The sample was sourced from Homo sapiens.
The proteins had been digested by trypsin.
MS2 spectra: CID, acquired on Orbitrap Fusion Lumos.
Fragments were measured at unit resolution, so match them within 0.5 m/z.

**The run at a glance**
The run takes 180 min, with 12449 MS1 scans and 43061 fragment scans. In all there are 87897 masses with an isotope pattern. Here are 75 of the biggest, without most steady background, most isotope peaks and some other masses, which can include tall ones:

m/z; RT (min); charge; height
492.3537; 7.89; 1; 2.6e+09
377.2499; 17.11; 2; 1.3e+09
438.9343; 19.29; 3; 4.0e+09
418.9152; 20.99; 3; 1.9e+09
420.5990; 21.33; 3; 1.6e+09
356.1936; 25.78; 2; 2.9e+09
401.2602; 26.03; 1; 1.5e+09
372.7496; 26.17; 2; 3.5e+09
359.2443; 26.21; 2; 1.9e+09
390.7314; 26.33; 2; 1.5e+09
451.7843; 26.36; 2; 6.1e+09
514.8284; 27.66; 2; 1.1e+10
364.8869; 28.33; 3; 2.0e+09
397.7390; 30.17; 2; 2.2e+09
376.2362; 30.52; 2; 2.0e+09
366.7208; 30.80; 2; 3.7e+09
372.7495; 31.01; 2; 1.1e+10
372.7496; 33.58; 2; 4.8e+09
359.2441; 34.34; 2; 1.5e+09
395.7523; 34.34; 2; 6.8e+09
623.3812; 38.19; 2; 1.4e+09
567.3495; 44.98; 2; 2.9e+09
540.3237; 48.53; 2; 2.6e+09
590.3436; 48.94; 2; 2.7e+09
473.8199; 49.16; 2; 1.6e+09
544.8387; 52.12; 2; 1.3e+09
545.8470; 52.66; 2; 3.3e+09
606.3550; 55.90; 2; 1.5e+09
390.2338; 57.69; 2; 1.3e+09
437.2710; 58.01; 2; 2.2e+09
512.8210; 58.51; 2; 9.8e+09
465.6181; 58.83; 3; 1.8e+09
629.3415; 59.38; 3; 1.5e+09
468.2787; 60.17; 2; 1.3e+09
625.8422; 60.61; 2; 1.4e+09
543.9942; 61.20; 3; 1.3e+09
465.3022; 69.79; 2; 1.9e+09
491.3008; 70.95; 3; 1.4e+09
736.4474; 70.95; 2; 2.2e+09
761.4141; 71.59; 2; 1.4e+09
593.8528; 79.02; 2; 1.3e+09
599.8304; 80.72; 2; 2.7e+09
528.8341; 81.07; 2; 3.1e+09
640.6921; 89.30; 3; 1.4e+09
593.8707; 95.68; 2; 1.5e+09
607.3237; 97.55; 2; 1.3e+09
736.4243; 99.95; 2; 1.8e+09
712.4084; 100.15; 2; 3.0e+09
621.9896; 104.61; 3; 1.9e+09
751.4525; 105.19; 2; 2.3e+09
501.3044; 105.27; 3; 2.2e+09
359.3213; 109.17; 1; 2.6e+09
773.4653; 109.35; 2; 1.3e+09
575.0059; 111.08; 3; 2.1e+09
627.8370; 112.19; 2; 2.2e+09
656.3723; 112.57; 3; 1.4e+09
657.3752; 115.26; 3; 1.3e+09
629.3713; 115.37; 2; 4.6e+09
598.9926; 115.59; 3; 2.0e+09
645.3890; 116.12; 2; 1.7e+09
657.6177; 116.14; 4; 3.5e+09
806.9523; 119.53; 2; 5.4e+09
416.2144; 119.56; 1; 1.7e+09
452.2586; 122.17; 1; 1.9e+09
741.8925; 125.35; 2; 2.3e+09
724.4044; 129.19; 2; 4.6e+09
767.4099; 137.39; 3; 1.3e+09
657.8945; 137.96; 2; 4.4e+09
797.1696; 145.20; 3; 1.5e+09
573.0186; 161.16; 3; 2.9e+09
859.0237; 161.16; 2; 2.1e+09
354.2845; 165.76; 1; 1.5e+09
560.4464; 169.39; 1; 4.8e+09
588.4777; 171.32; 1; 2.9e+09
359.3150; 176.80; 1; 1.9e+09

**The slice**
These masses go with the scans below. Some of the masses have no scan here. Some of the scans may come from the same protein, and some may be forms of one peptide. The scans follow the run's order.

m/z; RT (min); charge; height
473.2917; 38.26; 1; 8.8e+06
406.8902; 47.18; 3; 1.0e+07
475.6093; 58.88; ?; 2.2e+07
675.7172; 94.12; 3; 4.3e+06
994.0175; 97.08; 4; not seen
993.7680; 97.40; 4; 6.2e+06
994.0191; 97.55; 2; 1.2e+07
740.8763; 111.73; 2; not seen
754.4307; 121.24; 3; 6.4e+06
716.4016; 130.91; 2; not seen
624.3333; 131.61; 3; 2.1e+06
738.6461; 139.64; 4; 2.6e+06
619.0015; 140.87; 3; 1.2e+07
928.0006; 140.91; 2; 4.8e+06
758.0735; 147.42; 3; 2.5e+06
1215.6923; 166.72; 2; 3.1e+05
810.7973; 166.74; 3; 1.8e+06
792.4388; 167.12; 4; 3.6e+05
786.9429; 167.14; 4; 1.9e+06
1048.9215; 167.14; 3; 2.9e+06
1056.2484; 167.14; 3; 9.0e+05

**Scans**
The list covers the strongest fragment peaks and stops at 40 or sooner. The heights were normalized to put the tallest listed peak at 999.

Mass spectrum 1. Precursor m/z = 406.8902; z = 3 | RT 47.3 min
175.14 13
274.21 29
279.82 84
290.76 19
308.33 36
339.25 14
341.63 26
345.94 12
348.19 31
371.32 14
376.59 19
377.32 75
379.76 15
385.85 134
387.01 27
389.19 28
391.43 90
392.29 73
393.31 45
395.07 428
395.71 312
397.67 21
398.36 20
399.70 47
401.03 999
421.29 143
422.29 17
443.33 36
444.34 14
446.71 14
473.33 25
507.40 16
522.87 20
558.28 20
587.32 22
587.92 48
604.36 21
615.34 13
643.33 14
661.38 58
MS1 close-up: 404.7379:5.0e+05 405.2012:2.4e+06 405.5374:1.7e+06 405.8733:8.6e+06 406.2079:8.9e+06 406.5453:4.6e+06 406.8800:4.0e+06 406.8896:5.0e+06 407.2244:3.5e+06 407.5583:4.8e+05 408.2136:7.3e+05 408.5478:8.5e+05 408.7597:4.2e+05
Top candidate: [TMT6plex]-YPNGHFVR
Conf.: very high, 99%
Source protein: Exosome complex exonuclease RRP44 (DIS3, Q9Y2L1) (or a close relative)
Assigned peaks: 274.21: y(2); 421.29: y(3); 279.82: y(4)²⁺; 615.34: y(5); 308.33: y(5)²⁺; 604.36: b(3); 661.38: b(4); 399.70: b(5)²⁺; 587.32: b(3)-NH3; 391.43: b(5)-NH3²⁺; 401.03: precursor-H2O³⁺; 422.29: y(3) iso1

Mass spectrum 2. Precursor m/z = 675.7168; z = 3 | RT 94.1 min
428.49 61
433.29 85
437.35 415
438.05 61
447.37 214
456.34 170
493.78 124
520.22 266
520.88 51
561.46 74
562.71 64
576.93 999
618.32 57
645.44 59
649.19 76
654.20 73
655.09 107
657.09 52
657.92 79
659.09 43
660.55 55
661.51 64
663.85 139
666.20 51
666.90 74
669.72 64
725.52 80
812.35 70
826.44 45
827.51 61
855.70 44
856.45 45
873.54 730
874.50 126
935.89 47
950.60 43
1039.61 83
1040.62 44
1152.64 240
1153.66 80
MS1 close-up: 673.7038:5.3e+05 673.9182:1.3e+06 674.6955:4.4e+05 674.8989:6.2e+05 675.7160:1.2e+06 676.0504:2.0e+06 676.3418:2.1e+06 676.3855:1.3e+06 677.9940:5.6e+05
Top candidate: [TMT6plex]-DSPPVSVQIPTGQNK[TMT6plex]
Conf.: high, 90%
Source protein: Separin (ESPL1, Q14674)
Assigned peaks: 618.32: y(3); 873.54: y(6); 437.35: y(6)²⁺; 493.78: y(7)²⁺; 725.52: b(5); 812.35: b(6); 456.34: b(7)²⁺; 1039.61: b(8); 520.22: b(8)²⁺; 1152.64: b(9); 576.93: b(9)²⁺; 447.37: b(7)-H2O²⁺; 666.90: b(11)-H2O²⁺; 874.50: y(6) iso1; 1040.62: b(8) iso1; 1153.66: b(9) iso1

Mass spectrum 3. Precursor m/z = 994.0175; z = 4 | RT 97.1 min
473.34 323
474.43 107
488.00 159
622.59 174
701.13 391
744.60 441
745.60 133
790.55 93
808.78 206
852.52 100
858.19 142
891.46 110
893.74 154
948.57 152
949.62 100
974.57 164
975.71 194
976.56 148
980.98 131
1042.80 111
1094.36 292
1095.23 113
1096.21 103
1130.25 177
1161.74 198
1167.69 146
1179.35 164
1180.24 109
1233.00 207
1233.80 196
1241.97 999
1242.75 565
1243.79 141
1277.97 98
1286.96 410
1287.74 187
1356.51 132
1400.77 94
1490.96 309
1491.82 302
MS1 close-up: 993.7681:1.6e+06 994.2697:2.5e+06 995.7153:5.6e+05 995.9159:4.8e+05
Top candidate: [TMT6plex]-STPSTSTTPTATQPTSLGQLAVQSPGQSNQTTNPK[TMT6plex] picked at isotope +1
Conf.: low, 50%
Alternatives: [TMT6plex]-STPSTSTTPTATQPTSLGQ[Deamidated]LAVQSPGQSNQTTNPK[TMT6plex] (very low, 10%); [TMT6plex]-STPSTSTTPTATQPTSLGQLAVQSPGQSNQTTN[Deamidated]PK[TMT6plex] (very low, 10%); [TMT6plex]-STPSTSTTPTATQ[Deamidated]PTSLGQLAVQSPGQSNQTTNPK[TMT6plex] (very low, 10%); none of these (very low, 20%)
Source protein: Pogo transposable element with ZNF domain (POGZ, Q7Z3K3), if the peptide is right
Assigned peaks (top candidate): 473.34: y(2); 1400.77: y(11); 701.13: y(11)²⁺; 744.60: y(12)²⁺; 858.19: y(14)²⁺; 893.74: y(15)²⁺; 1042.80: y(18)²⁺; 1241.97: y(22)²⁺; 1356.51: y(24)²⁺; 1490.96: y(27)²⁺; 790.55: b(6); 891.46: b(7); 1094.36: b(20)²⁺; 1179.35: b(22)²⁺; 1286.96: b(24)²⁺; 974.57: b(8)-H2O; 474.43: y(2) iso1

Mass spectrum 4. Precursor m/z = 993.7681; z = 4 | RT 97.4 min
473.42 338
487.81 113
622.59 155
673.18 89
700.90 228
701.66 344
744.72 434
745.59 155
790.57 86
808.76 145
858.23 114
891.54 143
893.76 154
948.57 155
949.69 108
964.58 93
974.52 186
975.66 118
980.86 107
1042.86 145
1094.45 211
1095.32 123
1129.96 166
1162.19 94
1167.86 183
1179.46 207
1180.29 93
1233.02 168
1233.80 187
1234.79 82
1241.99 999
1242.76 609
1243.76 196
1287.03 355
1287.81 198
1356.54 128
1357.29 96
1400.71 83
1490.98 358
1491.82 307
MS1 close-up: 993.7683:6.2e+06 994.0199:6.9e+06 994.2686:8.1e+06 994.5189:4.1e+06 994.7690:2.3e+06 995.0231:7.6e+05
Top candidate: [TMT6plex]-STPSTSTTPTATQPTSLGQLAVQSPGQSNQTTNPK[TMT6plex]
Conf.: high, 90%
Source protein: Pogo transposable element with ZNF domain (POGZ, Q7Z3K3)
Assigned peaks: 473.42: y(2); 1400.71: y(11); 700.90: y(11)²⁺; 744.72: y(12)²⁺; 808.76: y(13)²⁺; 858.23: y(14)²⁺; 893.76: y(15)²⁺; 1042.86: y(18)²⁺; 1241.99: y(22)²⁺; 1356.54: y(24)²⁺; 1490.98: y(27)²⁺; 790.57: b(6); 891.54: b(7); 1094.45: b(20)²⁺; 1129.96: b(21)²⁺; 1179.46: b(22)²⁺; 1287.03: b(24)²⁺; 974.52: b(8)-H2O; 964.58: b(18)-H2O²⁺ or a(8); 975.66: b(8)-H2O iso1

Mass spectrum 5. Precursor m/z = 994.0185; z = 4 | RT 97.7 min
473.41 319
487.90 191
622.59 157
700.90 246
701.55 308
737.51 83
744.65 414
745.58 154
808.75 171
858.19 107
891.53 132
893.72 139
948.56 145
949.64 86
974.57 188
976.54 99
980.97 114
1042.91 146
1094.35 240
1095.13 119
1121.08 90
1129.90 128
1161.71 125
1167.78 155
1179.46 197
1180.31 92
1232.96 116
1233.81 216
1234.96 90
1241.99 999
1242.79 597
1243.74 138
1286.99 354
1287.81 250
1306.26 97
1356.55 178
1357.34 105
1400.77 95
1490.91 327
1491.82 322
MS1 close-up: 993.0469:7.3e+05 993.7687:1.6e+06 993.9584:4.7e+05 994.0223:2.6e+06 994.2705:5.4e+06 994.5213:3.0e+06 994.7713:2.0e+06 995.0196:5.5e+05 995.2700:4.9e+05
Top candidate: [TMT6plex]-STPSTSTTPTATQPTSLGQLAVQSPGQSNQTTNPK[TMT6plex] picked at isotope +1
Conf.: moderate, 70%
Alternatives: [TMT6plex]-STPSTSTTPTATQPTSLGQ[Deamidated]LAVQSPGQSNQTTNPK[TMT6plex] (very low, 10%); none of these (very low, 20%)
Source protein: Pogo transposable element with ZNF domain (POGZ, Q7Z3K3), if the peptide is right
Assigned peaks (top candidate): 473.41: y(2); 1400.77: y(11); 700.90: y(11)²⁺; 744.65: y(12)²⁺; 808.75: y(13)²⁺; 858.19: y(14)²⁺; 893.72: y(15)²⁺; 1042.91: y(18)²⁺; 1241.99: y(22)²⁺; 1356.55: y(24)²⁺; 891.53: b(7); 1094.35: b(20)²⁺; 1129.90: b(21)²⁺; 1179.46: b(22)²⁺; 1286.99: b(24)²⁺; 1232.96: y(22)-H2O²⁺; 974.57: b(8)-H2O; 1490.91: b(13) or y(27)²⁺

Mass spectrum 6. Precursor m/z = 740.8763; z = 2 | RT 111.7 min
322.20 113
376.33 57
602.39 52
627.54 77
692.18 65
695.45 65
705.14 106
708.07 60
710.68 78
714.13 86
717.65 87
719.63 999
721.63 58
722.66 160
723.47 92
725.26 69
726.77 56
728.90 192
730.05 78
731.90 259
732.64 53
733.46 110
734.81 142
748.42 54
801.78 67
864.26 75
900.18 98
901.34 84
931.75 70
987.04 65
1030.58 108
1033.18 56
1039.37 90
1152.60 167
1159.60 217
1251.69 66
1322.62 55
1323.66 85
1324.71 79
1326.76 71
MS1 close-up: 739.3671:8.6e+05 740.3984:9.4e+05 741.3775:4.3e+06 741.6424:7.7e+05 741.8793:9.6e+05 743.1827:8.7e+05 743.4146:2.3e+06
Top candidate: [TMT6plex]-VLC[Carbamidomethyl]MPAEEFR
Conf.: very high, 99%
Source protein: N-lysine methyltransferase SETD6 (SETD6, Q8TBK2)
Assigned peaks: 322.20: y(2); 748.42: y(6); 1039.37: y(8); 1152.60: y(9); 602.39: b(3); 733.46: b(4); 1030.58: b(7); 1159.60: b(8); 731.90: precursor-H2O²⁺

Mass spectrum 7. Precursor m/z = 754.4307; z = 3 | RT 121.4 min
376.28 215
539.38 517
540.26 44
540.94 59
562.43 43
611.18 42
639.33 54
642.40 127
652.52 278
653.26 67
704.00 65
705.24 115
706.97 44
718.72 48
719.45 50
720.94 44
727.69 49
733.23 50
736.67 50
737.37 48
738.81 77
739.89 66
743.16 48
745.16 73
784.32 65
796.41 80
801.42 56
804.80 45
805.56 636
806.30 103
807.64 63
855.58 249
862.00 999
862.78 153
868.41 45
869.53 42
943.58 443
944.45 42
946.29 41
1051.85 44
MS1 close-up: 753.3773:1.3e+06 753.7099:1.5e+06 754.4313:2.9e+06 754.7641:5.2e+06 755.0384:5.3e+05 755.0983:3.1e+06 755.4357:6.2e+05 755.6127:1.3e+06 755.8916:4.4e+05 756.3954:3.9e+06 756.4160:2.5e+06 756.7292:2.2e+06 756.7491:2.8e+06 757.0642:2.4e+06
Top candidate: [TMT6plex]-ILQAEAPGASAEEIIYK[TMT6plex]
Conf.: high, 90%
Source protein: Extracellular matrix organizing protein FRAS1 (FRAS1, Q86XX4)
Assigned peaks: 376.28: y(1); 539.38: y(2); 652.52: y(3); 704.00: y(11)²⁺; 855.58: b(6); 540.94: b(9)²⁺; 805.56: b(14)²⁺; 862.00: b(15)²⁺; 943.58: b(16)²⁺; 796.41: b(14)-H2O²⁺; 540.26: y(2) iso1

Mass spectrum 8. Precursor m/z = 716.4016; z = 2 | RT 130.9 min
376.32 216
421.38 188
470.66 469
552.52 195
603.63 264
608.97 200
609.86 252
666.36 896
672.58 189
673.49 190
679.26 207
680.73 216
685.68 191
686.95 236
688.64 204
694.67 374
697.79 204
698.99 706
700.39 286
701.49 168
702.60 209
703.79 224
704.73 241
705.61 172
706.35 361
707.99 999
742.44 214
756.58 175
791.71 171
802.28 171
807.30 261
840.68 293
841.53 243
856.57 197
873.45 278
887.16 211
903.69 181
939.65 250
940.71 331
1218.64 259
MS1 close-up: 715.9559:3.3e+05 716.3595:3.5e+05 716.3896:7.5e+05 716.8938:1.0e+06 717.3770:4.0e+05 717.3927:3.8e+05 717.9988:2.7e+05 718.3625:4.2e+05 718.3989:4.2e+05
Top candidate: unidentified

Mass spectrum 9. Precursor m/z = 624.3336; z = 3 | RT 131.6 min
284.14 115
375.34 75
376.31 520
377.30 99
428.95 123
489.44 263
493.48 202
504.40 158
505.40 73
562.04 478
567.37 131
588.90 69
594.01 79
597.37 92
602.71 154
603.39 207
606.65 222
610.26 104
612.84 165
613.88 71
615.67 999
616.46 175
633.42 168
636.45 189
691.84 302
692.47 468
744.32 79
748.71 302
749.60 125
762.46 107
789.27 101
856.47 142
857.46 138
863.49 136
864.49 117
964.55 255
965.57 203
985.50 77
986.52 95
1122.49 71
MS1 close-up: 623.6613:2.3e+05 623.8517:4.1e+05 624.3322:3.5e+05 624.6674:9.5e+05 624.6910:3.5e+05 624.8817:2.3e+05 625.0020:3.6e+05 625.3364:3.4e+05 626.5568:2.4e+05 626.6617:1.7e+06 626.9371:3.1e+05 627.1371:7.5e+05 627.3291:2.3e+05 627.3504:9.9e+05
Top candidate: [TMT6plex]-ETDDVFDALM[Oxidation]LK[TMT6plex]
Conf.: high, 90%
Source protein: Grainyhead-like protein 2 homolog (GRHL2, Q6ISB3)
Assigned peaks: 376.31: y(1); 489.44: y(2); 636.45: y(3); 375.34: y(4)²⁺; 789.27: b(5); 1122.49: b(8); 562.04: b(8)²⁺; 691.84: b(10)²⁺; 748.71: b(11)²⁺; 377.30: y(1) iso1

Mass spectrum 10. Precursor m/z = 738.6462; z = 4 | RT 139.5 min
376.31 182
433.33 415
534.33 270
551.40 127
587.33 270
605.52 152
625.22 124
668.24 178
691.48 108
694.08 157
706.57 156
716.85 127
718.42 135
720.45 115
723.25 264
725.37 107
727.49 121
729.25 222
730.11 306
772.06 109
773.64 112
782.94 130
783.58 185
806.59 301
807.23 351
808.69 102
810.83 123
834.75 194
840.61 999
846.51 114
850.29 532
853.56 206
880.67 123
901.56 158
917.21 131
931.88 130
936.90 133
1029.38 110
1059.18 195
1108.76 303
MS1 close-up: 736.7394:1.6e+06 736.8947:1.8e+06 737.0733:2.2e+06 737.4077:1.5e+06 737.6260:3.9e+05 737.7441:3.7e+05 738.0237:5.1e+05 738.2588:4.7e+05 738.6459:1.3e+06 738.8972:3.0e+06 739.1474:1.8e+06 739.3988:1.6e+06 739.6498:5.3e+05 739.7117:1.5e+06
Top candidate: [TMT6plex]-DVWDTVGVGDEK[TMT6plex]IEDVMATGK[TMT6plex]
Conf.: high, 90%
Source protein: Isoform 3 of Kinesin-like protein KIF1B (KIF1B, O60333-3)
Assigned peaks: 376.31: y(1); 433.33: y(2); 534.33: y(3); 605.52: y(4); 846.51: b(5); 880.67: b(12)²⁺; 936.90: b(13)²⁺; 1059.18: b(15)²⁺; 1108.76: b(16)²⁺; 587.33: y(4)-H2O; 718.42: y(5)-H2O

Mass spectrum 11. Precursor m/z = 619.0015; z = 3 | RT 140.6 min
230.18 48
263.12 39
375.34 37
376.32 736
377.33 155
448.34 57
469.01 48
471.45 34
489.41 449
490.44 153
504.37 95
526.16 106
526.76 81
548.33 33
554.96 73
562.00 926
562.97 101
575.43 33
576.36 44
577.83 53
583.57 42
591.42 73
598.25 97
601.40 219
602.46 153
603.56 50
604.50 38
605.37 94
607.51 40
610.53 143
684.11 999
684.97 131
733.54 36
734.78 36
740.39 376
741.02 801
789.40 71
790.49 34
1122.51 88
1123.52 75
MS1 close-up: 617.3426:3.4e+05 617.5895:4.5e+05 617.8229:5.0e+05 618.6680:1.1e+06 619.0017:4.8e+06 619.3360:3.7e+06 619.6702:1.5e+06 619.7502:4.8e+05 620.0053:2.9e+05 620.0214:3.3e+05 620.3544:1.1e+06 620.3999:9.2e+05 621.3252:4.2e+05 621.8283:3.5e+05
Relative to scan 9, this peptide measures about 16.00 Da lighter. The peaks in common include scan 9's b(5), b(8), b(8)²⁺, y(1) and y(2). Moved by the same mass, divided by the ion's charge: that scan's b(10)²⁺ to 684.11, b(11)²⁺ to 740.39.
Top candidate: [TMT6plex]-ETDDVFDALMLK[TMT6plex]
Conf.: very high, 99%
Source protein: Grainyhead-like protein 2 homolog (GRHL2, Q6ISB3)
Assigned peaks: 376.32: y(1); 489.41: y(2); 733.54: y(4); 583.57: y(8)²⁺; 575.43: b(3); 789.40: b(5); 469.01: b(6)²⁺; 526.16: b(7)²⁺; 1122.51: b(8); 562.00: b(8)²⁺; 684.11: b(10)²⁺; 740.39: b(11)²⁺; 471.45: y(2)-H2O; 377.33: y(1) iso1; 490.44: y(2) iso1; 790.49: b(5) iso1; 1123.52: b(8) iso1

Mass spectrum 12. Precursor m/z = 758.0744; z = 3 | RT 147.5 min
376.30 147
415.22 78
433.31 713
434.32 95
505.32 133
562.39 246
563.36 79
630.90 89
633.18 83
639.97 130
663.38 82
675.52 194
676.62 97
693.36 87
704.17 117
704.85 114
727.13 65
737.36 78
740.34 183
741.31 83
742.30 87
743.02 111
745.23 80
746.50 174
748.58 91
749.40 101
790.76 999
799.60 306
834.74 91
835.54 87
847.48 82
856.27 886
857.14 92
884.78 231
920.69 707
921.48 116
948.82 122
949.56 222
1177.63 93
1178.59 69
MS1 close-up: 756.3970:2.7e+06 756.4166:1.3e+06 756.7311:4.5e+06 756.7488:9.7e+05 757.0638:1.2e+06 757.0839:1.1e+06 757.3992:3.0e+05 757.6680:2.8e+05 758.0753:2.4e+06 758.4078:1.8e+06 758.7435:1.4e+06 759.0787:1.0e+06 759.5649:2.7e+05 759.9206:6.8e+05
Top candidate: [TMT6plex]-DEYDALQITFTALEGK[TMT6plex]
Conf.: high, 90%
Source protein: Autophagy-related protein 16-1 (ATG16L1, Q676U5)
Assigned peaks: 376.30: y(1); 433.31: y(2); 562.39: y(3); 675.52: y(4); 746.50: y(5); 847.48: y(6); 1177.63: b(8); 639.97: b(9)²⁺; 799.60: b(12)²⁺; 856.27: b(13)²⁺; 920.69: b(14)²⁺; 415.22: y(2)-H2O; 630.90: b(9)-H2O²⁺; 790.76: b(12)-H2O²⁺; 434.32: y(2) iso1; 563.36: y(3) iso1; 676.62: y(4) iso1; 1178.59: b(8) iso1

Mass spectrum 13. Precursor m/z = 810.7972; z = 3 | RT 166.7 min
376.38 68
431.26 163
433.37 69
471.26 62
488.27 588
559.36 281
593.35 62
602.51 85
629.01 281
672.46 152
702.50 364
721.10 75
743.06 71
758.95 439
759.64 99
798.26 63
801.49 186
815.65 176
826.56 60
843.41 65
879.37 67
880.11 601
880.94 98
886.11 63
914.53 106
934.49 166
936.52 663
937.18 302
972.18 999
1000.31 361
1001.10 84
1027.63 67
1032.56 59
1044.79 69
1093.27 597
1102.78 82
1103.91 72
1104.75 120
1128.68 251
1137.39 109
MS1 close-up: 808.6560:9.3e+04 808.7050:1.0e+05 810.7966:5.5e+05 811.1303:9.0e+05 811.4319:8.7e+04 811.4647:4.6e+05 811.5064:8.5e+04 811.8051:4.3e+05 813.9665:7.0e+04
Top candidate: [TMT6plex]-LAAVLEYLTAEILELAGNAAR
Conf.: very high, 99%
Source protein: Histone H2AX (H2AX, P16104) (or a close relative)
Assigned peaks: 431.26: y(4); 488.27: y(5); 559.36: y(6); 672.46: y(7); 801.49: y(8); 914.53: y(9); 1027.63: y(10); 1044.79: y(20)²⁺; 826.56: b(6); 1102.78: b(8); 602.51: b(9)²⁺; 702.50: b(11)²⁺; 758.95: b(12)²⁺; 815.65: b(13)²⁺; 880.11: b(14)²⁺; 936.52: b(15)²⁺; 972.18: b(16)²⁺; 1093.27: b(19)²⁺; 1128.68: b(20)²⁺; 471.26: y(5)-NH3; 629.01: b(10)-H2O²⁺; 1000.31: y(19)-H2O²⁺ or b(17)²⁺; 1103.91: b(8) iso1

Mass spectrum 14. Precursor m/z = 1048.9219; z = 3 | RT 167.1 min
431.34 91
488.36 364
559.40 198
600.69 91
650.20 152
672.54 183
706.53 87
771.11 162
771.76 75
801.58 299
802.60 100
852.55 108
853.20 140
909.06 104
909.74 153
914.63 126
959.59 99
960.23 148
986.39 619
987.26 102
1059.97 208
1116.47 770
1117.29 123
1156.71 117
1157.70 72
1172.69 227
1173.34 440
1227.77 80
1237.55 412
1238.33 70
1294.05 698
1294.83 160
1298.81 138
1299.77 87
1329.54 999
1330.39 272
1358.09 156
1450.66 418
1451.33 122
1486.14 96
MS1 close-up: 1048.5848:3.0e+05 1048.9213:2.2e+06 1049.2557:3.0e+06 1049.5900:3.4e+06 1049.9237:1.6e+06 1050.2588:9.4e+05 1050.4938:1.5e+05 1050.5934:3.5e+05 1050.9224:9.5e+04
Against scan 13, the neutral mass is about 714.37 Da heavier. The peaks in common include scan 13's y(4), y(5), y(6), y(7), y(8) and y(9). Shifted by that mass, divided by the ion's charge: scan 13's b(9)²⁺ to 959.59 (b(17)²⁺ here), b(11)²⁺ to 1059.97 (b(19)²⁺ here), b(12)²⁺ to 1116.47 (b(20)²⁺ here), b(13)²⁺ to 1172.69 (b(21)²⁺ here), b(14)²⁺ to 1237.55 (b(22)²⁺ here).
Top candidate: [TMT6plex]-VGAGAPVYLAAVLEYLTAEILELAGNAAR
Conf.: high, 90%
Source protein: Histone H2AX (H2AX, P16104) (or a close relative)
Assigned peaks: 431.34: y(4); 488.36: y(5); 559.40: y(6); 672.54: y(7); 801.58: y(8); 914.63: y(9); 1156.71: y(11); 1227.77: y(12); 600.69: b(11)²⁺; 1298.81: b(12); 650.20: b(12)²⁺; 706.53: b(13)²⁺; 771.11: b(14)²⁺; 852.55: b(15)²⁺; 909.06: b(16)²⁺; 959.59: b(17)²⁺; 1059.97: b(19)²⁺; 1116.47: b(20)²⁺; 1172.69: b(21)²⁺; 1237.55: b(22)²⁺; 1294.05: b(23)²⁺; 1329.54: b(24)²⁺; 1358.09: b(25)²⁺; 1450.66: b(27)²⁺; 1486.14: b(28)²⁺; 986.39: b(18)-H2O²⁺; 802.60: y(8) iso1; 1157.70: y(11) iso1; 1299.77: b(12) iso1

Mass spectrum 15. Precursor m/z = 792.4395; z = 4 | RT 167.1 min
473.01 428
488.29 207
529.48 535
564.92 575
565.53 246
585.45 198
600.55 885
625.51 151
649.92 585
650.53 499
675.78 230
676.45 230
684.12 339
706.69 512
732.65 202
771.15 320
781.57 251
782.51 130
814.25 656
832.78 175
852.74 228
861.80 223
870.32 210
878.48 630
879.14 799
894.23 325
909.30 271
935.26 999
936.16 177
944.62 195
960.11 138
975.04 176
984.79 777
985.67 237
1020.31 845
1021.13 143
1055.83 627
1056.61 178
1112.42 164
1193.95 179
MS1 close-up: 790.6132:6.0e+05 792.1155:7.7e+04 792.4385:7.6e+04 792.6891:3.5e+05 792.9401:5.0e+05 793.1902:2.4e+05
Against scan 14, this peptide measures about 21.99 Da heavier. Shared peaks include scan 14's b(14)²⁺, b(15)²⁺, b(16)²⁺ and y(5).
Top candidate: [TMT6plex]-VGAGAPVYLAAVLEYLTAEILELAGNAAR with a sodium ion in place of a proton (+21.982 Da) (unlocalised)
Conf.: high, 90%
Source protein: Histone H2AX (H2AX, P16104) (or a close relative)
Assigned peaks: 488.29: y(5); 625.51: y(12)²⁺; 675.78: y(13)²⁺; 732.65: y(14)²⁺; 814.25: y(15)²⁺; 878.48: y(16)²⁺; 935.26: y(17)²⁺; 984.79: y(18)²⁺; 1020.31: y(19)²⁺; 1055.83: y(20)²⁺; 1112.42: y(21)²⁺; 1193.95: y(22)²⁺; 585.45: b(5); 781.57: b(7); 944.62: b(8); 771.15: b(14)²⁺; 852.74: b(15)²⁺; 909.30: b(16)²⁺; 782.51: b(7) iso1

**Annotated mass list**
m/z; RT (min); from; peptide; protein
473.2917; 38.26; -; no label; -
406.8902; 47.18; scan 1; [TMT6plex]-YPNGHFVR; DIS3 (or a close relative)
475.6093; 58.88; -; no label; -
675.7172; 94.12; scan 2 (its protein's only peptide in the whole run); [TMT6plex]-DSPPVSVQIPTGQNK[TMT6plex]; ESPL1 (rests on one peptide)
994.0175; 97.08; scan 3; [TMT6plex]-STPSTSTTPTATQPTSLGQLAVQSPGQSNQTTNPK[TMT6plex] picked at isotope +1 (only a guess); POGZ, if the peptide is right
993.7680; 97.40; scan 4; [TMT6plex]-STPSTSTTPTATQPTSLGQLAVQSPGQSNQTTNPK[TMT6plex]; POGZ
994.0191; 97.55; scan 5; [TMT6plex]-STPSTSTTPTATQPTSLGQLAVQSPGQSNQTTNPK[TMT6plex] picked at isotope +1 (uncertain); POGZ, if the peptide is right
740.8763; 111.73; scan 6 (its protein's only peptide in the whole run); [TMT6plex]-VLC[Carbamidomethyl]MPAEEFR; SETD6 (rests on one peptide)
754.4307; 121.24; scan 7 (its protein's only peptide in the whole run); [TMT6plex]-ILQAEAPGASAEEIIYK[TMT6plex]; FRAS1 (rests on one peptide)
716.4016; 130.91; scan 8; no label; -
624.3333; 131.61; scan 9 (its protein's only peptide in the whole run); [TMT6plex]-ETDDVFDALM[Oxidation]LK[TMT6plex]; GRHL2 (rests on one peptide)
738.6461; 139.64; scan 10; [TMT6plex]-DVWDTVGVGDEK[TMT6plex]IEDVMATGK[TMT6plex]; KIF1B
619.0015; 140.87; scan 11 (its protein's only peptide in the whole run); [TMT6plex]-ETDDVFDALMLK[TMT6plex]; GRHL2 (rests on one peptide)
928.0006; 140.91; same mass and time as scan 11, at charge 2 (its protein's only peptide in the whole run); [TMT6plex]-ETDDVFDALMLK[TMT6plex]; GRHL2 (rests on one peptide)
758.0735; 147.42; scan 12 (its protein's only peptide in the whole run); [TMT6plex]-DEYDALQITFTALEGK[TMT6plex]; ATG16L1 (rests on one peptide)
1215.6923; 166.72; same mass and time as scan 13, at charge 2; [TMT6plex]-LAAVLEYLTAEILELAGNAAR; H2AX (or a close relative)
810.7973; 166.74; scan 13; [TMT6plex]-LAAVLEYLTAEILELAGNAAR; H2AX (or a close relative)
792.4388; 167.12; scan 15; [TMT6plex]-VGAGAPVYLAAVLEYLTAEILELAGNAAR and a sodium ion in place of a proton (+21.982 Da), position not fixed by the fragments; H2AX (or a close relative)
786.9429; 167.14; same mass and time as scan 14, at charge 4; [TMT6plex]-VGAGAPVYLAAVLEYLTAEILELAGNAAR; H2AX (or a close relative)
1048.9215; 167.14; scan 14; [TMT6plex]-VGAGAPVYLAAVLEYLTAEILELAGNAAR; H2AX (or a close relative)
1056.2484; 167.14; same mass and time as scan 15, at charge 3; [TMT6plex]-VGAGAPVYLAAVLEYLTAEILELAGNAAR with a sodium ion in place of a proton (+21.982 Da); the site is not settled; H2AX (or a close relative)

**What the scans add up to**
- Scans 13, 14 and 15: 2 peptides of Histone H2AX (H2AX, P16104). These scans cover residues 44-72 of its 143 residues. Each could also come from a close relative.